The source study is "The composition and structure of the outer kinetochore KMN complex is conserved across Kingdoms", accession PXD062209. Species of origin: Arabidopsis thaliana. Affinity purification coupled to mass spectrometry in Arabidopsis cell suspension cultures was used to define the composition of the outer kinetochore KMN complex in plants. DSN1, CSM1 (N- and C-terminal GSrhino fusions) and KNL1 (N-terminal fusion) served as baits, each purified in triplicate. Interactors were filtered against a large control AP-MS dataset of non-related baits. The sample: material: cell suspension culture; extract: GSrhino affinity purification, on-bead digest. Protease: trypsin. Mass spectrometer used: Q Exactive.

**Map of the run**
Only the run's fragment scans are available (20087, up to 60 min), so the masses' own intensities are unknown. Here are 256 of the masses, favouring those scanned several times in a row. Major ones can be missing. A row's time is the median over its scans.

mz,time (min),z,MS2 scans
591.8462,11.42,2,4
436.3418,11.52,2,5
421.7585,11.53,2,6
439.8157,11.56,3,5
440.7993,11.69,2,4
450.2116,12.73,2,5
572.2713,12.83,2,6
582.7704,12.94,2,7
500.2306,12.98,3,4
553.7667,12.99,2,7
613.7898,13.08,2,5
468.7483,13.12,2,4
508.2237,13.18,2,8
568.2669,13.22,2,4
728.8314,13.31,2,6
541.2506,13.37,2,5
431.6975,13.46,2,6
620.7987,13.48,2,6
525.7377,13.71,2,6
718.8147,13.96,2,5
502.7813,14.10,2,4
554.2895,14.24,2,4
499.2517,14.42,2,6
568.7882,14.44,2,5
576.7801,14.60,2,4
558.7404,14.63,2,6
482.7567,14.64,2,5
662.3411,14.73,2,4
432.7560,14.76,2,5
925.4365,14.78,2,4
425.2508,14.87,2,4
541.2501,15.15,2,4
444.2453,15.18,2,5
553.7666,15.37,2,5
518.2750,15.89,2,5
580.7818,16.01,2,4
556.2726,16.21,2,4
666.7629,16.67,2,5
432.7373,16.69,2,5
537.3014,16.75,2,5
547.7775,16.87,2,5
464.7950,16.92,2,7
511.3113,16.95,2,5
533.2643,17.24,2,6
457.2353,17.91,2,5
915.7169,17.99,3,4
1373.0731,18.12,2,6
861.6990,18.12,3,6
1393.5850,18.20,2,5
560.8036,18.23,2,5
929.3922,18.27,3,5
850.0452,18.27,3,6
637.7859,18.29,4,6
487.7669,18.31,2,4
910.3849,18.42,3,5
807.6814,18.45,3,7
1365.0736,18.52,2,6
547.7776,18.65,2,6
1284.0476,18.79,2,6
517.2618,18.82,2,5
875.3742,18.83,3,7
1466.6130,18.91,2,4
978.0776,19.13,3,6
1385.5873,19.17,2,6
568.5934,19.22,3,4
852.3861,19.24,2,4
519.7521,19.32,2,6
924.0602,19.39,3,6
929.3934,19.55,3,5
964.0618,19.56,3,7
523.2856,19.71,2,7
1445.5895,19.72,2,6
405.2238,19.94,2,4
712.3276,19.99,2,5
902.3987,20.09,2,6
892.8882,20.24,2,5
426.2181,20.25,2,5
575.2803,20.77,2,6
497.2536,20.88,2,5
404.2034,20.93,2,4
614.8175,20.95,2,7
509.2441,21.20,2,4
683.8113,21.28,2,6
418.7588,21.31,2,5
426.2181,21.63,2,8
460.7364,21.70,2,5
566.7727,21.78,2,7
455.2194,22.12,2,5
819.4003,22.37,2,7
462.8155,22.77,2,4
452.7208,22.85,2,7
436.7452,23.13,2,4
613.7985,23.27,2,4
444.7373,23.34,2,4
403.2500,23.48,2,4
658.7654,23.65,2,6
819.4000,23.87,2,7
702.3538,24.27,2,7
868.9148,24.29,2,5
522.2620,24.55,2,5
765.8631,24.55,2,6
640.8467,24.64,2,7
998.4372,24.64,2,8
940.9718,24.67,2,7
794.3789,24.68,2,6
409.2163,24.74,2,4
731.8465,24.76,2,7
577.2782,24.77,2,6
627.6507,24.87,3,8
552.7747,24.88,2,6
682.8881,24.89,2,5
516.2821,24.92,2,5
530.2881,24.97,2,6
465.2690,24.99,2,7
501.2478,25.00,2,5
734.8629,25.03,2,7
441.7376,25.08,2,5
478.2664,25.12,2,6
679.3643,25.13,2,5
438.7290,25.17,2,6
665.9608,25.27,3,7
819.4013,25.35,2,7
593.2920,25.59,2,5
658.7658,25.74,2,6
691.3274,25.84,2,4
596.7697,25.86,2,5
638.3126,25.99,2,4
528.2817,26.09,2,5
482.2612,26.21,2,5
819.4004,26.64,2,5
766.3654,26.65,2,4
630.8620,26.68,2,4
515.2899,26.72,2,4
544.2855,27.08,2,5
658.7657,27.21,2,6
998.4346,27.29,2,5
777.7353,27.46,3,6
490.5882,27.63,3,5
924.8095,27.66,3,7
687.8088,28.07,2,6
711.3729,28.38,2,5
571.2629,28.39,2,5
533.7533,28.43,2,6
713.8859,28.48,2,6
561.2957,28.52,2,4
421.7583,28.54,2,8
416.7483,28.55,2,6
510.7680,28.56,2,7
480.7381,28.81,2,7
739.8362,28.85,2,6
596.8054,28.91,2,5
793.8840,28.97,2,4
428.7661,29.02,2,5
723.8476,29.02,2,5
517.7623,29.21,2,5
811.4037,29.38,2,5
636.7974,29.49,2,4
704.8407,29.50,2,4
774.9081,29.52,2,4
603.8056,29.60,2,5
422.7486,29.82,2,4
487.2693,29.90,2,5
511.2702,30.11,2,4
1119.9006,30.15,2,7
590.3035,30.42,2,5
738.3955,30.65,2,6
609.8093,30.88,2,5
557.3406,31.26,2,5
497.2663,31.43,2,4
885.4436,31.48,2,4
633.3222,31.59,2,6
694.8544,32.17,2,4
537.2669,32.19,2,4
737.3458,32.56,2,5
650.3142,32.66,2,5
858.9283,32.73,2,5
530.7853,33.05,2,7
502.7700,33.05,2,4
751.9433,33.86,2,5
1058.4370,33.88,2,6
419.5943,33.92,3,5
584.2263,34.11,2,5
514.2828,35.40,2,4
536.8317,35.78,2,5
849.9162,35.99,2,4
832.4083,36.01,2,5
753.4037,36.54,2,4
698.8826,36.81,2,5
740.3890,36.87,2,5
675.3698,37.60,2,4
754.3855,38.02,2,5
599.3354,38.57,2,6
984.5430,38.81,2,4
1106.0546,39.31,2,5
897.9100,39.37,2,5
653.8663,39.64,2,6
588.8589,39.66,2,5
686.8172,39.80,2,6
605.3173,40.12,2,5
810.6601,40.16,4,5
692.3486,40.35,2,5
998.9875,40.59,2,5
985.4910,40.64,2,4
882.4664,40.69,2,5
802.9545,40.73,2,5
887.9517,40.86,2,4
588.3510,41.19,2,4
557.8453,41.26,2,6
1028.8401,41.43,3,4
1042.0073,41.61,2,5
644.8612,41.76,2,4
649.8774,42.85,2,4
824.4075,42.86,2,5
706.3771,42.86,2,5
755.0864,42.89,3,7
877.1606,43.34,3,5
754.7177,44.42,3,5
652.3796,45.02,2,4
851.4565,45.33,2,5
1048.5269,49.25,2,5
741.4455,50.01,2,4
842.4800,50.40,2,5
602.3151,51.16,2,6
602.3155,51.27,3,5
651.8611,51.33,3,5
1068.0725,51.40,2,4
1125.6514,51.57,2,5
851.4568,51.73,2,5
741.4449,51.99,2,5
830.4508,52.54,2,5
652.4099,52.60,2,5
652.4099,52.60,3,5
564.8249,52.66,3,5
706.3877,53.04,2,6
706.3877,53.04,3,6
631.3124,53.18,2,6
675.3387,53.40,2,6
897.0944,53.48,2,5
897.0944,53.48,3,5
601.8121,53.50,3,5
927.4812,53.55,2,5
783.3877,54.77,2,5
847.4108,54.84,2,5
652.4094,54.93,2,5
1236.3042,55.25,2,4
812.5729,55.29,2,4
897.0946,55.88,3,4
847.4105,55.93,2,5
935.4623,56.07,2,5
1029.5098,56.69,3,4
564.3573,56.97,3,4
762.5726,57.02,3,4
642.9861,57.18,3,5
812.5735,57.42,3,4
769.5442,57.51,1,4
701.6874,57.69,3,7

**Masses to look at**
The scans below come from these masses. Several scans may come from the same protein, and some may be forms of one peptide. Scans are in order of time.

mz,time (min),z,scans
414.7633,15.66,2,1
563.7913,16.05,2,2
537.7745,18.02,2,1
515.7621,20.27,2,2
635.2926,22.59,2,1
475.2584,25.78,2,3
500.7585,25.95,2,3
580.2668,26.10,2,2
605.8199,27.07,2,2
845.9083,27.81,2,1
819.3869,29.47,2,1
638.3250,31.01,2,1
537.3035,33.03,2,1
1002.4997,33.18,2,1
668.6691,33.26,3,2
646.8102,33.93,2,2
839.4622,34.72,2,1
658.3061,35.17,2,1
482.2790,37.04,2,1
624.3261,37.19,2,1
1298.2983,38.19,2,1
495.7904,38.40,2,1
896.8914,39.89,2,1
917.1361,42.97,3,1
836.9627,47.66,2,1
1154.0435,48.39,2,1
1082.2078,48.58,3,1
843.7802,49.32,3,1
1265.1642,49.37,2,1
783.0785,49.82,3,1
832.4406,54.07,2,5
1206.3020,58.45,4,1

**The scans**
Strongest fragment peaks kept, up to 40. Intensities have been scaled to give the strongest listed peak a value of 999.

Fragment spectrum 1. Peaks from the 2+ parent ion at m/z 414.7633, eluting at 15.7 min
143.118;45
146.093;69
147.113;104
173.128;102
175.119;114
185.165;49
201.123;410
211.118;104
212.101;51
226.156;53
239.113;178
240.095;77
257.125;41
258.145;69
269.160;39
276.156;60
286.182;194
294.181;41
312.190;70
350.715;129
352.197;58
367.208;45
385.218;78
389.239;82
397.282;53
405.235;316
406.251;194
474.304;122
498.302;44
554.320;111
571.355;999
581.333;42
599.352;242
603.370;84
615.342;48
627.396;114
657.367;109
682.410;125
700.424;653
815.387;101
Annotation: y_1 +K = 147.11 | y_2 +E = 276.16 | y_3 +L = 389.24 | y_5 +TL = 603.37 | y_6 +P = 700.42 | y_6++ = 350.72 | b_2 +KP = 226.16 | b_6 = 682.41 | y_2-H2O = 258.15 | p-NH3++ = 406.25 | PTL-H2O internal = 294.18 | PTL internal = 312.19 | PTLLE internal = 554.32
Candidate sequences:
  KPTLLEK	firm, 99%

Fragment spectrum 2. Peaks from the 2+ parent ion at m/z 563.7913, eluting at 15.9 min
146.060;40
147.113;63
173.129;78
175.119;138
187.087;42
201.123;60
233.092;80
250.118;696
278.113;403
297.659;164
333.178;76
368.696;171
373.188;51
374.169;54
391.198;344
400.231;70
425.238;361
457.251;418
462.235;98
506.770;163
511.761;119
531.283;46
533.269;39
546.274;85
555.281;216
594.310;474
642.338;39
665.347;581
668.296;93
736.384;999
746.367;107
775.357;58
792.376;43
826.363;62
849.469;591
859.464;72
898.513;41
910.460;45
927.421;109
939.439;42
Annotation: y_1 +R = 175.12 | y_4 +GPA = 400.23 | y_5 +G = 457.25 | y_6 +H = 594.31 | y_6++ = 297.66 | y_7 +A = 665.35 | y_7++ = 333.18 | y_8 +A = 736.38 | y_8++ = 368.70 | y_9 +L = 849.47 | y_9++ = 425.24 | y_10++ +Y = 506.77 | b_2 +NY = 278.11 | b_3 +L = 391.20 | b_4 +A = 462.24 | b_5 +A = 533.27 | b_3-H2O = 373.19 | b_3-NH3 = 374.17 | a_2 = 250.12 | p-NH3++ = 555.28
Candidate sequences:
  NYLAAHGGPAR	firm, 99%

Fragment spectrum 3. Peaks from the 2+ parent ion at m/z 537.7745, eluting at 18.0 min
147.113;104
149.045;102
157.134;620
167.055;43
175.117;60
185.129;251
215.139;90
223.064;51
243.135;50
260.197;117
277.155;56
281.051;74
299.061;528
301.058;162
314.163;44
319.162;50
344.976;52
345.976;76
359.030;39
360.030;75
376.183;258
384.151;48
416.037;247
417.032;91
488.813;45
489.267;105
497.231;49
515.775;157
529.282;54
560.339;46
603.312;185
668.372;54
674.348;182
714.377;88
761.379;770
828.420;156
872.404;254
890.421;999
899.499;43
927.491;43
Annotation: y_1 +K = 147.11 | y_3 +GD = 319.16 | y_4 +G = 376.18 | y_5 +L = 489.27 | y_6 +N = 603.31 | y_7 +A = 674.35 | y_8 +S = 761.38 | y_9 +E = 890.42 | b_2 +AL = 185.13 | y_9-H2O = 872.40 | a_2 = 157.13 | LE-CO internal = 215.14 | LE internal = 243.14
Candidate sequences:
  ALESANLGGDK	firm, 99%

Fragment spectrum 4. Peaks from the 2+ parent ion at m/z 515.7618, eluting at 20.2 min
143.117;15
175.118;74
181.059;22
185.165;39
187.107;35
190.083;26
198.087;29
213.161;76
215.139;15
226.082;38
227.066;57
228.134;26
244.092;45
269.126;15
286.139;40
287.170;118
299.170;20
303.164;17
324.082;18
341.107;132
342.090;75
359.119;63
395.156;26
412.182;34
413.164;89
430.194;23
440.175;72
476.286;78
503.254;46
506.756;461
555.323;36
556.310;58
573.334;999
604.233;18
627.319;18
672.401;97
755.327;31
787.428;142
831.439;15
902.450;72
Annotation: y_1 +R = 175.12 | y_4 +STL = 476.29 | y_5 +P = 573.33 | y_5++ = 287.17 | y_6 +V = 672.40 | y_7 +D = 787.43 | y_8 +D = 902.45 | b_2 +QD = 244.09 | b_3 +D = 359.12 | y_5-H2O = 555.32 | y_5-NH3 = 556.31 | b_2-H2O = 226.08 | b_2-NH3 = 227.07 | b_3-H2O = 341.11 | b_3-NH3 = 342.09 | b_4-H2O = 440.18 | p-H2O++ = 506.76 | TL internal = 215.14 | PST internal = 286.14
Candidate sequences:
  QDDVPSTLR	firm, 99%

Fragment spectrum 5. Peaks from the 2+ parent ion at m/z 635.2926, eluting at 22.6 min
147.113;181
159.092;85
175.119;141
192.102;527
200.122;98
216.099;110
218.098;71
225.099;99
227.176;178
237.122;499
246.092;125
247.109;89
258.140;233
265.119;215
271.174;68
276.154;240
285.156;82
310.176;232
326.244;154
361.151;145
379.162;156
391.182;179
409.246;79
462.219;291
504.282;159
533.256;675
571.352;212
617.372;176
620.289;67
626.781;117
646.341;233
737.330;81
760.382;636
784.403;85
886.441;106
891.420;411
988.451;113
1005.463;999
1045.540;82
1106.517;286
Annotation: y_1 +K = 147.11 | y_2 +E = 276.15 | y_3 +D = 391.18 | y_4 +A = 462.22 | y_5 +A = 533.26 | y_6 +I = 646.34 | y_7 +N = 760.38 | y_8 +M = 891.42 | y_9 +N = 1005.46 | y_10 +T = 1106.52 | b_2 +YT = 265.12 | b_3 +N = 379.16 | b_6 +MNI = 737.33 | b_2-H2O = 247.11 | b_3-H2O = 361.15 | a_2 = 237.12 | p-NH3++ = 626.78 | TN internal = 216.10 | NM-CO internal = 218.10 | NM internal = 246.09
Candidate sequences:
  YTNMNIAADEK	firm, 99%

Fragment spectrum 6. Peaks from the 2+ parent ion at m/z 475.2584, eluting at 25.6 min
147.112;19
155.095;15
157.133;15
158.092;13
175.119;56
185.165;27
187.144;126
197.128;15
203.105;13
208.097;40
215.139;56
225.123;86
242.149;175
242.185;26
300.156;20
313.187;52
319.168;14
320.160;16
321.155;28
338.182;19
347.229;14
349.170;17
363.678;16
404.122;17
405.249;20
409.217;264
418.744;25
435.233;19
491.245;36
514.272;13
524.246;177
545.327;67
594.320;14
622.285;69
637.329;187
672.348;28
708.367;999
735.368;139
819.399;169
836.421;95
Annotation: y_1 +R = 175.12 | y_2 +Y = 338.18 | y_3 +A = 409.22 | y_4 +D = 524.25 | y_5 +I = 637.33 | y_5++ = 319.17 | y_6 +A = 708.37 | y_7 +Q = 836.42 | b_2 +LQ = 242.15 | b_3 +A = 313.19 | y_1-NH3 = 158.09 | y_2-NH3 = 321.16 | y_7-NH3 = 819.40 | b_2-NH3 = 225.12 | b_6-H2O = 594.32 | AID internal = 300.16
Candidate sequences:
  LQAIDAYR	firm, 99%

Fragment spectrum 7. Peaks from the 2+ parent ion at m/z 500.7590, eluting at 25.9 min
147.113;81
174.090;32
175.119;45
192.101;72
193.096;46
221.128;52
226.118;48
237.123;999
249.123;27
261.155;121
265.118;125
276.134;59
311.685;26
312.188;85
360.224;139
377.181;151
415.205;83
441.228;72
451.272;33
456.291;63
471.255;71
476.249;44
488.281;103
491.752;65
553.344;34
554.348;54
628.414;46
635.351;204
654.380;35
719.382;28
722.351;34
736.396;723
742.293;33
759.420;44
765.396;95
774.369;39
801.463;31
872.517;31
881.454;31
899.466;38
Annotation: y_1 +K = 147.11 | y_2 +N = 261.16 | y_3 +V = 360.22 | y_4 +Q = 488.28 | y_5 +F = 635.35 | y_6 +T = 736.40 | y_7 +Y = 899.47 | b_2 +TY = 265.12 | y_4-NH3 = 471.26 | y_7-H2O = 881.45 | y_7-H2O++ = 441.23 | b_6-H2O = 722.35 | a_2 = 237.12 | p-H2O++ = 491.75 | TF-CO internal = 221.13 | TF internal = 249.12 | FQ internal = 276.13 | TFQ internal = 377.18 | TFQV internal = 476.25
Candidate sequences:
  TYTFQVNK	firm, 99%

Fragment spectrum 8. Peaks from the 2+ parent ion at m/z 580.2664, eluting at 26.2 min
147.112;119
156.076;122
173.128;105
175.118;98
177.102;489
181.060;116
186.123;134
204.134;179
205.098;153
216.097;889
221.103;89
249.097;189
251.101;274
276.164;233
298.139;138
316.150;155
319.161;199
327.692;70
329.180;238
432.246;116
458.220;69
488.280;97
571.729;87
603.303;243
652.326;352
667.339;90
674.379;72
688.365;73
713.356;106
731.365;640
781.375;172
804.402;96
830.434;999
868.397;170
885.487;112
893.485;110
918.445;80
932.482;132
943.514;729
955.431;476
Annotation: y_1 +K = 147.11 | y_2 +G = 204.13 | y_3 +D = 319.16 | y_4 +I = 432.25 | y_6 +GY = 652.33 | y_7 +E = 781.38 | y_8 +S = 868.40 | y_9 +S = 955.43 | b_2 +GF = 205.10 | y_2-H2O = 186.12 | a_2 = 177.10
Candidate sequences:
  GFSSEGYIDGK	firm, 99%
Looks chimeric with: SQIVQDELAR/2 at m/z 579.81, with y_1 = 175.12 | b_2 = 216.10 | b_3 = 329.18 | y_4 = 488.28 | y_5 = 603.30 | y_6 = 731.37 | y_7 = 830.43 | y_8 = 943.51

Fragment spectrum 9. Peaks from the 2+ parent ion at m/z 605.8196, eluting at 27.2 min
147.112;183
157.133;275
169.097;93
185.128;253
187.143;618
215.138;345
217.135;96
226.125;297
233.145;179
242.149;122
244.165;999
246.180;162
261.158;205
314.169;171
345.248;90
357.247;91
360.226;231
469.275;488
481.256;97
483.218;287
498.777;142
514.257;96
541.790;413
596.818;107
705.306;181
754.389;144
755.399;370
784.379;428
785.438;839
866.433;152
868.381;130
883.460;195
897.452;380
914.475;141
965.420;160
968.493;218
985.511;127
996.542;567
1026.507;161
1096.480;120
Annotation: y_1 +K = 147.11 | y_4 +PPQ = 469.28 | y_7 +GEE = 784.38 | y_9 +EL = 1026.51 | b_2 +AL = 185.13 | b_3 +E = 314.17 | a_2 = 157.13 | p-H2O++ = 596.82
Candidate sequences:
  ALELGEEPPQK	firm, 98%

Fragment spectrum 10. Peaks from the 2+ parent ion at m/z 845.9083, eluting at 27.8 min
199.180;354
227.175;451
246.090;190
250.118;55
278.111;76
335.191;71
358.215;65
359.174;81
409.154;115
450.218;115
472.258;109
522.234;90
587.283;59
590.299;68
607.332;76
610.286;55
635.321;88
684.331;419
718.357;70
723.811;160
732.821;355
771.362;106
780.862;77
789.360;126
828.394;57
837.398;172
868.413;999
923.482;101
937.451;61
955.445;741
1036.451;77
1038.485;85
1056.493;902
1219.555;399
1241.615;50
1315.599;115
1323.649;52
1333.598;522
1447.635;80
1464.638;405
Annotation: y_3 +STK = 335.19 | y_4 +D = 450.22 | y_5 +H = 587.28 | y_6 +P = 684.33 | y_7 +S = 771.36 | y_8 +P = 868.41 | y_9 +S = 955.45 | y_10 +T = 1056.49 | y_11 +Y = 1219.56 | y_11++ = 610.29 | y_12 +N = 1333.60 | y_13 +M = 1464.64 | y_13++ = 732.82 | y_14++ +L = 789.36 | b_2 +IL = 227.18 | b_3 +M = 358.22 | b_4 +N = 472.26 | b_5 +Y = 635.32 | y_10-H2O = 1038.49 | y_12-H2O = 1315.60 | y_13-H2O++ = 723.81 | b_6-H2O = 718.36 | a_2 = 199.18 | p-NH3++ = 837.40 | MN internal = 246.09 | NY-CO internal = 250.12 | NY internal = 278.11 | LMN internal = 359.17 | MNY internal = 409.15 | LMNY internal = 522.23
Candidate sequences:
  ILMNYTSPSPHDSTK	firm, 99%

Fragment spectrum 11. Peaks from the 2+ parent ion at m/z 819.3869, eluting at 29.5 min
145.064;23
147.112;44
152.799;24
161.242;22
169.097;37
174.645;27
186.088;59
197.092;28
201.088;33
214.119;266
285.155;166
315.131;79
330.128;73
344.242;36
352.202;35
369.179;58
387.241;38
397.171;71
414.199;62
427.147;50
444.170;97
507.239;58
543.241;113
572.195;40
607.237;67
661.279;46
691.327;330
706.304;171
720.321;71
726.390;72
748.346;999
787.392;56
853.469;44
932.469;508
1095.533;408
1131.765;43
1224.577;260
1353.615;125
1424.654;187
Annotation: y_1 +K = 147.11 | y_5 = 507.24 | y_7 +PS = 691.33 | y_8 +G = 748.35 | y_10 +IA = 932.47 | y_11 +Y = 1095.53 | y_12 +E = 1224.58 | y_13 +E = 1353.62 | y_14 +A = 1424.65 | b_2 +VN = 214.12 | b_3 +A = 285.16 | b_4 +E = 414.20 | b_5 +E = 543.24 | b_6 +Y = 706.30 | b_2-NH3 = 197.09 | b_4-NH3 = 397.17 | NA internal = 186.09 | AE internal = 201.09 | NAE internal = 315.13 | AEE internal = 330.13 | NAEE internal = 444.17
Candidate sequences:
  VNAEEYIAGPSSSADK	firm, 99%

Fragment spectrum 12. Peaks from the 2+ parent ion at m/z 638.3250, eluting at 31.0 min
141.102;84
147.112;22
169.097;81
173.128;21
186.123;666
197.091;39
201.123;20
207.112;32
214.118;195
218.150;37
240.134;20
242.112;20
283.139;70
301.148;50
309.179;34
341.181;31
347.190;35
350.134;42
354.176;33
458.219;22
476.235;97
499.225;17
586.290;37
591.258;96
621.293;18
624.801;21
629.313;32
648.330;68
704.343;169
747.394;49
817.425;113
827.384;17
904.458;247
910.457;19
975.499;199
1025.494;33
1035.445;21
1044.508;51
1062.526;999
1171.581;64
Annotation: y_1 +K = 147.11 | y_2 +A = 218.15 | y_3 +E = 347.19 | y_4 +E = 476.24 | y_5 +D = 591.26 | y_6 +L = 704.34 | y_7 +I = 817.43 | y_8 +S = 904.46 | y_9 +A = 975.50 | y_10 +S = 1062.53 | b_2 +NV = 214.12 | b_3 +S = 301.15 | y_2-NH3 = 201.12 | y_4-H2O = 458.22 | y_10-H2O = 1044.51 | b_2-NH3 = 197.09 | b_3-H2O = 283.14 | b_4-H2O = 354.18 | a_2 = 186.12 | p-H2O++ = 629.31
Candidate sequences:
  NVSASILDEEAK	firm, 99%

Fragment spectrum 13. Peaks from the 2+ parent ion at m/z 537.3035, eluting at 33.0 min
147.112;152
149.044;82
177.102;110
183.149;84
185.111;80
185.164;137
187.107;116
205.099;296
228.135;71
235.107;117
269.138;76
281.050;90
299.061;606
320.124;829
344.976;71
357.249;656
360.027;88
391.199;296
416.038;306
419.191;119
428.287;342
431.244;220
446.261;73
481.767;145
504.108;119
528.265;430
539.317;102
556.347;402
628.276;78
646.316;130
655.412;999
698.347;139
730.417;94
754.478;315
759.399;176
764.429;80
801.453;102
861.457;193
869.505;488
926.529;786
Annotation: y_1 +K = 147.11 | y_3 +PL = 357.25 | y_4 +A = 428.29 | y_5 +Q = 556.35 | y_6 +V = 655.41 | y_7 +V = 754.48 | y_8 +D = 869.51 | y_9 +G = 926.53 | b_2 +FG = 205.10 | b_3 +D = 320.12 | b_4 +V = 419.19 | b_6 +VQ = 646.32 | y_5-NH3 = 539.32 | a_2 = 177.10 | a_4 = 391.20 | VQ internal = 228.14
Candidate sequences:
  FGDVVQAPLK	firm, 99%

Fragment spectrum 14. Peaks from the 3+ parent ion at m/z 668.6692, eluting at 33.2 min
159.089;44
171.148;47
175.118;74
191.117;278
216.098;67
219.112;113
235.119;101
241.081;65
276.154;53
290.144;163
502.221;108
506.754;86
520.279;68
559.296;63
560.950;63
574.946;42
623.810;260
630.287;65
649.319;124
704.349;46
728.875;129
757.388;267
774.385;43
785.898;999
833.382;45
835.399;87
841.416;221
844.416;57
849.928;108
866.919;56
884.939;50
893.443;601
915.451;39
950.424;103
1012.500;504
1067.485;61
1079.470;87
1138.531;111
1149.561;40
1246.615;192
Annotation: y_1 +R = 175.12 | y_2 +D = 290.14 | y_4 +PD = 502.22 | y_5 +Q = 630.29 | y_7 +TI = 844.42 | y_8 +A = 915.45 | y_9 +P = 1012.50 | y_9++ = 506.75 | y_10 +H = 1149.56 | y_11 +P = 1246.62 | y_11++ = 623.81 | y_13++ +PL = 728.88 | y_14++ +G = 757.39 | y_15++ +G = 785.90 | y_16++ +Q = 849.93 | y_17++ +S = 893.44 | b_2 +AF = 219.11 | y_16-NH3++ = 841.42 | y_17-NH3++ = 884.94 | a_2 = 191.12 | SQ internal = 216.10 | PH internal = 235.12
Candidate sequences:
  AFSQGGPLPHPATIQPDDR	firm, 99%

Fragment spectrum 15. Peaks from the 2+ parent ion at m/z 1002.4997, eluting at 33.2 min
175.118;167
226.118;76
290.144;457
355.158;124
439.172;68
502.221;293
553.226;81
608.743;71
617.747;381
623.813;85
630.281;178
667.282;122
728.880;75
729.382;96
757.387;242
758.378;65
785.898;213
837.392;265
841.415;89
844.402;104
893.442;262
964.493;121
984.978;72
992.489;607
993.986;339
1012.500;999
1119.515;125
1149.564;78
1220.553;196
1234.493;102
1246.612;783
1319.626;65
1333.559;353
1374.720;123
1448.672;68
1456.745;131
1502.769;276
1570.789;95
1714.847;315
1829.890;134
The same neutral mass as scan 14, in a different charge state and at about the same time. Recurring here: scan 14's y_9, y_10, y_11, y_11++, y_13++, y_14++, y_15++ and y_17++.
Annotation: y_1 +R = 175.12 | y_2 +D = 290.14 | y_4 +PD = 502.22 | y_5 +Q = 630.28 | y_9 = 1012.50 | y_10 +H = 1149.56 | y_11 +P = 1246.61 | y_11++ = 623.81 | y_13 +PL = 1456.75 | y_13++ = 728.88 | y_14++ +G = 757.39 | y_15 +G = 1570.79 | y_15++ = 785.90 | y_17++ +SQ = 893.44 | b_8 = 758.38 | b_10 +PH = 992.49 | b_14 = 1374.72 | b_15 +Q = 1502.77 | b_17 +PD = 1714.85 | y_16-NH3++ = 841.42 | a_10 = 964.49 | p-NH3++ = 993.99 | QP internal = 226.12 | y_13++ isotope = 729.38
Candidate sequences:
  AFSQGGPLPHPATIQPDDR	firm, 99%

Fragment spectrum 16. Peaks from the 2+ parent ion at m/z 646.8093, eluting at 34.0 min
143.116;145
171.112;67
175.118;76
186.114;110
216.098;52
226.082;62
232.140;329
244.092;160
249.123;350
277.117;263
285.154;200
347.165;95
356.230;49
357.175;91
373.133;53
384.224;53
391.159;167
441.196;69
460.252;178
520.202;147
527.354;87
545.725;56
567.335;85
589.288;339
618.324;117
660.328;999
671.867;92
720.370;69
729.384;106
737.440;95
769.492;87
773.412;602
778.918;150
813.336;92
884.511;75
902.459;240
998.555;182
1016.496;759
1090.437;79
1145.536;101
Annotation: y_1 +R = 175.12 | y_2 +G = 232.14 | y_3 +D = 347.17 | y_4 +I = 460.25 | y_5 +E = 589.29 | y_6 +A = 660.33 | y_7 +L = 773.41 | y_8 +E = 902.46 | y_9 +N = 1016.50 | y_10 +E = 1145.54 | b_2 +FE = 277.12 | b_3 +N = 391.16 | b_4 +E = 520.20 | a_2 = 249.12 | EN-CO internal = 216.10 | EN-H2O internal = 226.08 | EN internal = 244.09 | NEL internal = 357.18 | ENE internal = 373.13
Candidate sequences:
  FENELAEIDGR	firm, 99%

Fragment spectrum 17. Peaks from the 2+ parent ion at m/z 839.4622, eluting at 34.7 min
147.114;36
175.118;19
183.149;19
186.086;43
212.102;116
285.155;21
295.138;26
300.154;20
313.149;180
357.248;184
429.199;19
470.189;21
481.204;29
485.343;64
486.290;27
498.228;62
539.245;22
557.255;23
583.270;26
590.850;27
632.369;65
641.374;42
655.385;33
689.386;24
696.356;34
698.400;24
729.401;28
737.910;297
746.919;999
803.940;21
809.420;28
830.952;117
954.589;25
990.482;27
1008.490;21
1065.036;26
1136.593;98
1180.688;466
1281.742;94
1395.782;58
Annotation: y_1 +K = 147.11 | y_3 +PL = 357.25 | y_4 +K = 485.34 | y_8 = 954.59 | y_10 +PE = 1180.69 | y_10++ = 590.85 | y_11 +T = 1281.74 | y_11++ = 641.37 | y_12 +N = 1395.78 | y_12++ = 698.40 | y_13++ +P = 746.92 | y_14++ +N = 803.94 | b_2 +AN = 186.09 | b_5 +PNT = 498.23 | y_11-H2O++ = 632.37 | y_12-H2O++ = 689.39 | y_13-H2O++ = 737.91 | b_5-NH3 = 481.20 | p-NH3++ = 830.95 | NP internal = 212.10 | PNT-H2O internal = 295.14 | PNT internal = 313.15 | PENE internal = 470.19 | PNTPE internal = 539.25 | PENEL internal = 583.27 | PENELL internal = 696.36
Candidate sequences:
  ANPNTPENELLKPLK	firm, 99%

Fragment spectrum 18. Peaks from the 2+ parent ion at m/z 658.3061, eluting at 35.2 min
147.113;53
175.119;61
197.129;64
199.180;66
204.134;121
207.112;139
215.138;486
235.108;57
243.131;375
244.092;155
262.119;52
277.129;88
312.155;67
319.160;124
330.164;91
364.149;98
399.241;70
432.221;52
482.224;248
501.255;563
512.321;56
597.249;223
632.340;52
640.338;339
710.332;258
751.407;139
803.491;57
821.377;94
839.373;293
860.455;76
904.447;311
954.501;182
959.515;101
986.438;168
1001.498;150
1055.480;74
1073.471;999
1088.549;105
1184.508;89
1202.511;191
Annotation: y_1 +K = 147.11 | y_2 +G = 204.13 | y_3 +D = 319.16 | y_4 +Y = 482.22 | y_5 +D = 597.25 | y_6 +L = 710.33 | y_7 +E = 839.37 | y_8 +F = 986.44 | y_9 +S = 1073.47 | y_10 +E = 1202.51 | b_2 +IE = 243.13 | b_3 +S = 330.16 | y_10-H2O = 1184.51 | b_3-H2O = 312.16 | a_2 = 215.14 | SF-CO internal = 207.11 | SF internal = 235.11 | ESF internal = 364.15
Candidate sequences:
  IESFELDYDGK	firm, 99%

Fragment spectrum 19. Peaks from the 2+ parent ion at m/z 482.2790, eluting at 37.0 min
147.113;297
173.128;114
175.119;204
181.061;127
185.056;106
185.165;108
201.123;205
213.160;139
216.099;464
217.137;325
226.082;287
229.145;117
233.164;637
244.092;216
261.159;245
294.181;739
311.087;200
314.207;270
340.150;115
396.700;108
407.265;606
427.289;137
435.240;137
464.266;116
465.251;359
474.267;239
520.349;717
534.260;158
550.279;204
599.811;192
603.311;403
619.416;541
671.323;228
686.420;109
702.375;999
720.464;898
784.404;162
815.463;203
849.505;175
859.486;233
Annotation: y_1 +K = 147.11 | y_2 +F = 294.18 | y_3 +L = 407.27 | y_4 +L = 520.35 | y_5 +V = 619.42 | y_6 +T = 720.46 | y_7 +E = 849.51 | b_2 +NE = 244.09 | b_2-H2O = 226.08 | a_2 = 216.10 | TV-CO internal = 173.13 | VL-CO internal = 185.17 | TV internal = 201.12 | VL internal = 213.16 | LF-CO internal = 233.16 | LF internal = 261.16 | TVL internal = 314.21 | TVLL internal = 427.29
Candidate sequences:
  NETVLLFK	firm, 99%

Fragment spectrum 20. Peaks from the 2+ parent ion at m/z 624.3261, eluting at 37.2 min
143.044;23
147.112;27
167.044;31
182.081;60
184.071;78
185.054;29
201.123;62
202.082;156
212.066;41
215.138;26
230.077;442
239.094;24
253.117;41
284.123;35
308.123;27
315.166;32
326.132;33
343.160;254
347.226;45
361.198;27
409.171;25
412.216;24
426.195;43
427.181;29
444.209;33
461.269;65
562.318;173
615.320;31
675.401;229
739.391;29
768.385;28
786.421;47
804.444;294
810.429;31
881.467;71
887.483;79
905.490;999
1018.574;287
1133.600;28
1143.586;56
Annotation: y_1 +K = 147.11 | y_3 +SL = 347.23 | y_4 +N = 461.27 | y_5 +T = 562.32 | y_6 +L = 675.40 | y_7 +E = 804.44 | y_8 +T = 905.49 | y_9 +I = 1018.57 | y_10 +D = 1133.60 | b_2 +ND = 230.08 | b_3 +I = 343.16 | b_4 +T = 444.21 | y_8-H2O = 887.48 | b_2-H2O = 212.07 | b_3-NH3 = 326.13 | b_4-H2O = 426.20 | b_4-NH3 = 427.18 | a_2 = 202.08 | a_3 = 315.17 | p-H2O++ = 615.32 | SL internal = 201.12 | IT internal = 215.14
Candidate sequences:
  NDITELTNSLK	firm, 99%

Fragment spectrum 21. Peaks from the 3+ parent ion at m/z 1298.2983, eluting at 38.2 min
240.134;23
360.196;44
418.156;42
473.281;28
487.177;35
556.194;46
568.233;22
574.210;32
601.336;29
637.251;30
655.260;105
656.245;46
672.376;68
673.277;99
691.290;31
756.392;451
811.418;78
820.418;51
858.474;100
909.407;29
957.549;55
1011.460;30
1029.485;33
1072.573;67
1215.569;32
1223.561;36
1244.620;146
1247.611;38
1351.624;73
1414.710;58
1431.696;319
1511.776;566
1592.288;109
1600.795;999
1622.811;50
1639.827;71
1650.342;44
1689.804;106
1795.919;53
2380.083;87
Annotation: y_3 +NAR = 360.20 | y_4 +I = 473.28 | y_5 +Q = 601.34 | y_6 +A = 672.38 | y_8 +SV = 858.47 | y_9 +V = 957.55 | y_10 +D = 1072.57 | y_12 +GD = 1244.62 | y_14 +GL = 1414.71 | y_15 +P = 1511.78 | y_15++ = 756.39 | y_16 +Q = 1639.83 | y_16++ = 820.42 | y_18 +GV = 1795.92 | y_29++ = 1431.70 | y_33++ = 1600.80 | y_34++ +V = 1650.34 | b_4 = 418.16 | b_7 +SSV = 691.29 | b_11 = 1029.49 | b_25 = 2380.08 | y_16-NH3 = 1622.81 | y_16-H2O++ = 811.42 | y_33-NH3++ = 1592.29 | b_5-H2O = 487.18 | b_6-H2O = 574.21 | b_7-H2O = 673.28 | b_11-H2O = 1011.46 | PAA internal = 240.13
Candidate sequences:
  DSNTSSVPAAVPSHSTGENVSAGVQPGLGDDVSVAQINAR selected as M+2	good, 90%

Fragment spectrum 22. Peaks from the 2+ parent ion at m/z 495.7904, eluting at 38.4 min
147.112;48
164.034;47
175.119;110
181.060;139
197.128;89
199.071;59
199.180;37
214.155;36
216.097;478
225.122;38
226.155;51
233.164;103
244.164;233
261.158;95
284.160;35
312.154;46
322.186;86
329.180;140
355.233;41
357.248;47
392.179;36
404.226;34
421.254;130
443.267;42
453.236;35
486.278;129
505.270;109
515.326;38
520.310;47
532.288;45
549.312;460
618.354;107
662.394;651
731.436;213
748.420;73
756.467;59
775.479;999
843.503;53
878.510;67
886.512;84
Annotation: y_1 +R = 175.12 | y_2 +F = 322.19 | y_3 +V = 421.25 | y_4 +Q = 549.31 | y_5 +L = 662.39 | y_6 +L = 775.48 | b_2 +SQ = 216.10 | b_3 +L = 329.18 | y_3-NH3 = 404.23 | y_4-NH3 = 532.29 | y_7-NH3 = 886.51 | b_2-NH3 = 199.07 | b_3-NH3 = 312.15 | QLL internal = 355.23
Candidate sequences:
  SQLLQVFR	firm, 99%

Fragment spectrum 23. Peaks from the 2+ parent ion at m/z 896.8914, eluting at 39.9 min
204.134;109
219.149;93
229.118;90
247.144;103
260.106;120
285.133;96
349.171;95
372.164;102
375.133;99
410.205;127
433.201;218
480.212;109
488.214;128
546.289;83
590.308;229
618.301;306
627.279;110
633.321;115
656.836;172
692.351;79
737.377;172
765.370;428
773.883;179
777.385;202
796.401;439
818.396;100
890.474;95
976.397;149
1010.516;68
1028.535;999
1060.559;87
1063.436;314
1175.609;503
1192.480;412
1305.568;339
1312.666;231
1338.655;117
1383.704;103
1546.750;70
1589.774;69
Annotation: y_3 +SDK = 349.17 | y_4 +M = 480.21 | y_5 +F = 627.28 | y_8 +GEY = 976.40 | y_9 +S = 1063.44 | y_10 +E = 1192.48 | y_11 +L = 1305.57 | b_2 +ID = 229.12 | b_4 +MQ = 488.21 | DMQ internal = 375.13
Candidate sequences:
  IDMQLESGEYFMSDK	firm, 99%

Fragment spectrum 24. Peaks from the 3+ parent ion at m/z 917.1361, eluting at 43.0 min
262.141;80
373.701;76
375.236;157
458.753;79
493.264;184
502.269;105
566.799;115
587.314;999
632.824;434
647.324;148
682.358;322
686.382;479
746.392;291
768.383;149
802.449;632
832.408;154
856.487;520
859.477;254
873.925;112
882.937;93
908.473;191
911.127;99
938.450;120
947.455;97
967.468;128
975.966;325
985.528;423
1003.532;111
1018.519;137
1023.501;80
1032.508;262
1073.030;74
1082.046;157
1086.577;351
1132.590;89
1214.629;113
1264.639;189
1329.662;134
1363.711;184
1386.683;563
Annotation: y_3 +LSR = 375.24 | y_5 +PD = 587.31 | y_6 +V = 686.38 | y_8 +GI = 856.49 | y_9 +E = 985.53 | y_9++ = 493.26 | y_10 +T = 1086.58 | y_11 +Q = 1214.63 | y_12 +D = 1329.66 | y_13 +G = 1386.68 | b_6 = 647.32 | b_7 +V = 746.39 | b_7++ = 373.70 | b_8 +L = 859.48 | b_9++ +G = 458.75 | b_10 +S = 1003.53 | b_10++ = 502.27 | b_12 +FN = 1264.64 | b_12++ = 632.82 | b_13 +V = 1363.71 | b_13++ = 682.36 | b_15++ +GD = 768.38 | b_16++ +Q = 832.41 | b_17++ +T = 882.94 | b_18++ +E = 947.46 | b_19++ +G = 975.97 | b_20++ +I = 1032.51 | b_21++ +V = 1082.05 | b_11-H2O = 1132.59 | b_11-H2O++ = 566.80 | b_18-H2O++ = 938.45 | b_20-H2O++ = 1023.50 | b_21-H2O++ = 1073.03 | p-H2O+++ = 911.13
Candidate sequences:
  HVSHSVVLGSFNVGDQTEGIVPDLSR	firm, 99%

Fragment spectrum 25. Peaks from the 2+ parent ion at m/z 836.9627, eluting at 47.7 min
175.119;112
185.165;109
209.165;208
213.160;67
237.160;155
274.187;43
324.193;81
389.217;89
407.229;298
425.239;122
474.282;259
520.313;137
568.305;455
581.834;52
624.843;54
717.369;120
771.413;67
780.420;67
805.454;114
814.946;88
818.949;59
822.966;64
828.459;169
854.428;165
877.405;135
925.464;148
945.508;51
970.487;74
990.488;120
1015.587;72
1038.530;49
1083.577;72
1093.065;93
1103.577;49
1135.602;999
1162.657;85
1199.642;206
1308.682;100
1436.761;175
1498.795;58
Annotation: -
Candidate sequences: no reliable match

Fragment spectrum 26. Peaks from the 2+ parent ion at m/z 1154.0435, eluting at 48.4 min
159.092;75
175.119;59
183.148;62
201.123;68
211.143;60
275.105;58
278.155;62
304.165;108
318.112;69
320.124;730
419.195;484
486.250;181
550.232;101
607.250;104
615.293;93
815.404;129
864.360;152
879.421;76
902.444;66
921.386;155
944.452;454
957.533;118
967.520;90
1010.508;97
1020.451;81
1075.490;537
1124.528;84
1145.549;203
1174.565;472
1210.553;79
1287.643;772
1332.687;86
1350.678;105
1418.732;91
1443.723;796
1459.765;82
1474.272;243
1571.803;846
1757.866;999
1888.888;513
Annotation: y_2 +MK = 278.16 | y_4 +HA = 486.25 | y_5 +E = 615.29 | y_7 +SL = 815.40 | y_8 +E = 944.45 | y_9 +M = 1075.49 | y_10 +V = 1174.57 | y_11 +L = 1287.64 | y_13 +GV = 1443.72 | y_15 +GA = 1571.80 | y_17 +GE = 1757.87 | y_17++ = 879.42 | y_18 +M = 1888.89 | b_3 +DGF = 320.12 | b_4 +V = 419.20 | b_5 +M = 550.23 | b_6 +G = 607.25 | b_9 +EGA = 864.36 | b_10 +G = 921.39 | b_11 +V = 1020.45 | p-NH3++ = 1145.55 | SL internal = 201.12 | GFV internal = 304.17 | MGE internal = 318.11
Candidate sequences:
  DGFVMGEGAGVLVMESLEHAMK	firm, 99%

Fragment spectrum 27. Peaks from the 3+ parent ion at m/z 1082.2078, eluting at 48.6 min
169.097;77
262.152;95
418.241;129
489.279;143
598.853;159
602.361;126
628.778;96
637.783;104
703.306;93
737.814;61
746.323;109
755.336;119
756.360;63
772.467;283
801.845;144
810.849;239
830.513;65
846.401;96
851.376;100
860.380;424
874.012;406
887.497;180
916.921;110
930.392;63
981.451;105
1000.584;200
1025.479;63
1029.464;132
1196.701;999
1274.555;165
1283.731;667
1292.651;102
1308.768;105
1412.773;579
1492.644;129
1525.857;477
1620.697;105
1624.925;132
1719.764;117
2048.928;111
Annotation: y_2 +SR = 262.15 | y_4 +GV = 418.24 | y_5 +A = 489.28 | y_6 +L = 602.36 | y_8 +GL = 772.47 | y_9 +D = 887.50 | y_10 +L = 1000.58 | y_12 +PV = 1196.70 | y_12++ = 598.85 | y_13 +S = 1283.73 | y_14 +E = 1412.77 | y_15 +L = 1525.86 | y_16 +V = 1624.93 | b_9 = 930.39 | b_10 +V = 1029.46 | b_13 +SSA = 1274.56 | b_13++ = 637.78 | b_14++ +M = 703.31 | b_15 +S = 1492.64 | b_16 +Q = 1620.70 | b_16++ = 810.85 | b_17 +V = 1719.76 | b_17++ = 860.38 | b_18++ +L = 916.92 | b_19++ +E = 981.45 | b_20 +S = 2048.93 | b_13-H2O++ = 628.78 | b_15-H2O++ = 737.81 | b_16-H2O++ = 801.85 | b_17-H2O++ = 851.38
Candidate sequences:
  GQGSDDRVDVSSAMSQVLESPVLDGLLAGVSR	firm, 99%

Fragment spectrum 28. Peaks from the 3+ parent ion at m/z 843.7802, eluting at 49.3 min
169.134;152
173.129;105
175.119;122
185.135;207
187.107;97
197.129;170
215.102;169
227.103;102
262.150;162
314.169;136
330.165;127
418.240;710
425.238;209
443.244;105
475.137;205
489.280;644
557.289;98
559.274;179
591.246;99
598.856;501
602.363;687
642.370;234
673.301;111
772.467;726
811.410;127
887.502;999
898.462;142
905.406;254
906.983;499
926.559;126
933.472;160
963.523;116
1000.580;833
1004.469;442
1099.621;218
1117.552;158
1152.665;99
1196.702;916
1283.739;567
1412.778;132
Compared with scan 27, this peptide measures about 715.28 Da lighter. Shared peaks include that scan's y_6, y_8, y_9, y_10, y_12, y_12++, y_13 and y_14. Moved by the same mass: that scan's b_13 to 559.27 (b_6 here), b_16 to 905.41 (b_9 here), b_17 to 1004.47 (b_10 here).
Annotation: y_1 +R = 175.12 | y_2 +S = 262.15 | y_4 +GV = 418.24 | y_5 +A = 489.28 | y_6 +L = 602.36 | y_8 +GL = 772.47 | y_9 +D = 887.50 | y_10 +L = 1000.58 | y_12 +PV = 1196.70 | y_12++ = 598.86 | y_13 +S = 1283.74 | y_13++ = 642.37 | y_14 +E = 1412.78 | b_2 +VD = 215.10 | b_3 +V = 314.17 | b_6 +SSA = 559.27 | b_9 +MSQ = 905.41 | b_10 +V = 1004.47 | b_11 +L = 1117.55 | a_2 = 187.11 | PV-CO internal = 169.13 | PV internal = 197.13 | LES internal = 330.17 | PVLD internal = 425.24
Candidate sequences:
  VDVSSAMSQVLESPVLDGLLAGVSR	firm, 99%

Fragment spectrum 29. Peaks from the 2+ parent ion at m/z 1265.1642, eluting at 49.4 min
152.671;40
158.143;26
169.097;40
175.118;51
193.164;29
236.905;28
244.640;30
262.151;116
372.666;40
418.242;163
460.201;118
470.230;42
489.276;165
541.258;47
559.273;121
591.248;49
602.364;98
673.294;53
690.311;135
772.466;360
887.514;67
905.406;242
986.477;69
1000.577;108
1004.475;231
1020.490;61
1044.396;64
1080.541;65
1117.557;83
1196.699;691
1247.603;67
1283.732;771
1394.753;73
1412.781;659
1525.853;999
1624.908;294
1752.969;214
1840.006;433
The same neutral mass as scan 28, at another charge and at about the same time. The peaks in common include that scan's y_4, y_5, y_6, y_8, y_10, y_12, y_13 and y_14.
Annotation: y_1 +R = 175.12 | y_2 +S = 262.15 | y_4 +GV = 418.24 | y_5 +A = 489.28 | y_6 +L = 602.36 | y_8 +GL = 772.47 | y_10 +LD = 1000.58 | y_12 +PV = 1196.70 | y_13 +S = 1283.73 | y_14 +E = 1412.78 | y_15 +L = 1525.85 | y_16 +V = 1624.91 | y_17 +Q = 1752.97 | y_18 +S = 1840.01 | b_6 = 559.27 | b_7 +M = 690.31 | b_9 +SQ = 905.41 | b_10 +V = 1004.48 | b_11 +L = 1117.56 | y_14-H2O = 1394.75 | b_5-H2O = 470.23 | b_6-H2O = 541.26 | b_10-H2O = 986.48
Candidate sequences:
  VDVSSAMSQVLESPVLDGLLAGVSR	firm, 99%

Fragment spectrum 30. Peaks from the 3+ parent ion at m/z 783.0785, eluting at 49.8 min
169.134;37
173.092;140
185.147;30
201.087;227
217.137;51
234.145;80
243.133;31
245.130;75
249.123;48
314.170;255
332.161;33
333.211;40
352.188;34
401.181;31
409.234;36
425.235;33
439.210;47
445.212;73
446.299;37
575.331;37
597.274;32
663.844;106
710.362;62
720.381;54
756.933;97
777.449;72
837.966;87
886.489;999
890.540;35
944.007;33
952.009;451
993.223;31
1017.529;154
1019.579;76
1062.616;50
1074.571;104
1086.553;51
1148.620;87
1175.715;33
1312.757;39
Annotation: y_2 +SK = 234.15 | y_3 +V = 333.21 | y_4 +L = 446.30 | y_5 +E = 575.33 | y_9 = 1062.62 | y_10 +L = 1175.72 | y_11 +H = 1312.76 | y_14++ +YAQ = 837.97 | y_15++ +P = 886.49 | y_16++ +M = 952.01 | y_17++ +M = 1017.53 | b_2 +AE = 201.09 | b_3 +L = 314.17 | b_4 +M = 445.21 | a_2 = 173.09 | LM-CO internal = 217.14 | EL internal = 243.13 | LM internal = 245.13 | PYA internal = 332.16 | PYAQH internal = 597.27 | PYAQHL internal = 710.36
Candidate sequences:
  AELMMPYAQHLLQFVELVSK	firm, 99%

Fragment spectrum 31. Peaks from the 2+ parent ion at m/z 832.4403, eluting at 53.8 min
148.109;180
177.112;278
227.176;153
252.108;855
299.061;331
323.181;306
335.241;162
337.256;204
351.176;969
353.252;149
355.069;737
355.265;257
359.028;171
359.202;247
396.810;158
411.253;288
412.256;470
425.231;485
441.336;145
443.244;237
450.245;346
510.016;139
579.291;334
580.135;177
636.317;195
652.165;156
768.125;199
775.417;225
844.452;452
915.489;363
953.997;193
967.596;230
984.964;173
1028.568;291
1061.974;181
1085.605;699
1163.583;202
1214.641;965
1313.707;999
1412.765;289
Annotation: -
Candidate sequences: unassigned

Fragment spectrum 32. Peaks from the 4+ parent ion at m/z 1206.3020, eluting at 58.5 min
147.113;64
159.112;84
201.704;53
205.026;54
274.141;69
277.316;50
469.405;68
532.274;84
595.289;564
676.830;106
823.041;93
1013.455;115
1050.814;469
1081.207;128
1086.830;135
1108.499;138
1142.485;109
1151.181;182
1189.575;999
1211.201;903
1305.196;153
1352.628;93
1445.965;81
Annotation: -
Candidate sequences: unassigned

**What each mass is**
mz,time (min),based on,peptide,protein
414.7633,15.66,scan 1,KPTLLEK,NUFIP (A0A178UB40)
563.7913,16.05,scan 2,NYLAAHGGPAR,Uncharacterized protein (A0A178VWY9)
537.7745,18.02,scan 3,ALESANLGGDK,KAS1
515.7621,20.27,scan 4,QDDVPSTLR,Uncharacterized protein (A0A178VWY9)
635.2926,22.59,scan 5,YTNMNIAADEK,SMP2
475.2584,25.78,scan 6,LQAIDAYR,Uncharacterized protein (A0A178VWY9)
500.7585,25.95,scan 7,TYTFQVNK,Ubiquitin-like domain-containing protein (Q9FH07)
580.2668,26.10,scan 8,GFSSEGYIDGK,KAS1
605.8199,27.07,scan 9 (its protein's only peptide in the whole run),ALELGEEPPQK,hypothetical protein (A0A7G2EWL1) (rests on one peptide)
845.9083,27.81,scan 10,ILMNYTSPSPHDSTK,Uncharacterized protein (A0A178VWY9)
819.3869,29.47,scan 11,VNAEEYIAGPSSSADK,KRR-R motif-containing protein 1 (A0A7G2F802)
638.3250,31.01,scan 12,NVSASILDEEAK,NUFIP (A0A178UB40)
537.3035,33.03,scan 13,FGDVVQAPLK,Uncharacterized protein (A0A178VWY9)
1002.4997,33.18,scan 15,AFSQGGPLPHPATIQPDDR,Ubiquitin-like domain-containing protein (Q9FH07)
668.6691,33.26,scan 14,AFSQGGPLPHPATIQPDDR,Ubiquitin-like domain-containing protein (Q9FH07)
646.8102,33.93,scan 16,FENELAEIDGR,Uncharacterized protein (A0A178VWY9)
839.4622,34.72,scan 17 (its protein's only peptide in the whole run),ANPNTPENELLKPLK,Selenoprotein O (A0A178U9F5) (rests on one peptide)
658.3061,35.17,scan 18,IESFELDYDGK,SMP2 (or a close relative)
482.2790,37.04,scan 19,NETVLLFK,Ubiquitin-like domain-containing protein (Q9FH07)
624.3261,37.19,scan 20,NDITELTNSLK,KRR-R motif-containing protein 1 (A0A7G2F802)
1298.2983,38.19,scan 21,DSNTSSVPAAVPSHSTGENVSAGVQPGLGDDVSVAQINAR selected as M+2,Ubiquitin-like domain-containing protein (Q9FH07)
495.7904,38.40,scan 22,SQLLQVFR,NUFIP (A0A178UB40)
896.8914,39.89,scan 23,IDMQLESGEYFMSDK,KRR-R motif-containing protein 1 (A0A7G2F802)
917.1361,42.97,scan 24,HVSHSVVLGSFNVGDQTEGIVPDLSR,Ubiquitin-like domain-containing protein (Q9FH07)
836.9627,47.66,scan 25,unlabelled,-
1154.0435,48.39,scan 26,DGFVMGEGAGVLVMESLEHAMK,KAS1
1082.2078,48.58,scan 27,GQGSDDRVDVSSAMSQVLESPVLDGLLAGVSR,Ubiquitin-like domain-containing protein (Q9FH07)
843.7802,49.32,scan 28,VDVSSAMSQVLESPVLDGLLAGVSR,Ubiquitin-like domain-containing protein (Q9FH07)
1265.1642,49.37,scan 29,VDVSSAMSQVLESPVLDGLLAGVSR,Ubiquitin-like domain-containing protein (Q9FH07)
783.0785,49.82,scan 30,AELMMPYAQHLLQFVELVSK,Importin N-terminal domain-containing protein (A0A654F5A9)
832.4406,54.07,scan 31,unlabelled,-
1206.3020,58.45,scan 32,unlabelled,-

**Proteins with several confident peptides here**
- Scans 1, 12 and 22: 3 peptides of NUFIP (AXX17_At5g18230, A0A178UB40). These scans cover residues 287-298, 385-391 and 402-409 of its 470 residues.
- Scans 2, 4, 6, 10, 13 and 16: 6 peptides of Uncharacterized protein (At2g45520, A0A178VWY9). These scans cover residues 12-22, 32-55, 100-110, 149-158 and 179-186 of its 205 residues.
- Scans 3, 8 and 26: 3 peptides of 3-oxoacyl-[acyl-carrier-protein] synthase I, chloroplastic (KAS1, P52410). These scans cover residues 113-123, 142-152 and 288-309 of its 473 residues.
- Scans 5 and 18: 2 peptides of Pre-mRNA-splicing factor SLU7-B (SMP2, O23174). These scans cover residues 120-141 of its 536 residues. 1 of the peptides could also come from a close relative.
- Scans 7, 14, 15, 19, 21, 24, 27, 28 and 29: 7 peptides of Ubiquitin-like domain-containing protein (Q9FH07). These scans cover residues 58-73, 152-177, 490-529, 713-744 and 814-832 of its 902 residues.
- Scans 11, 20 and 23: 3 peptides of KRR-R motif-containing protein 1 (AT9943_LOCUS18663, A0A7G2F802). These scans cover residues 276-290, 340-350 and 366-381 of its 1776 residues.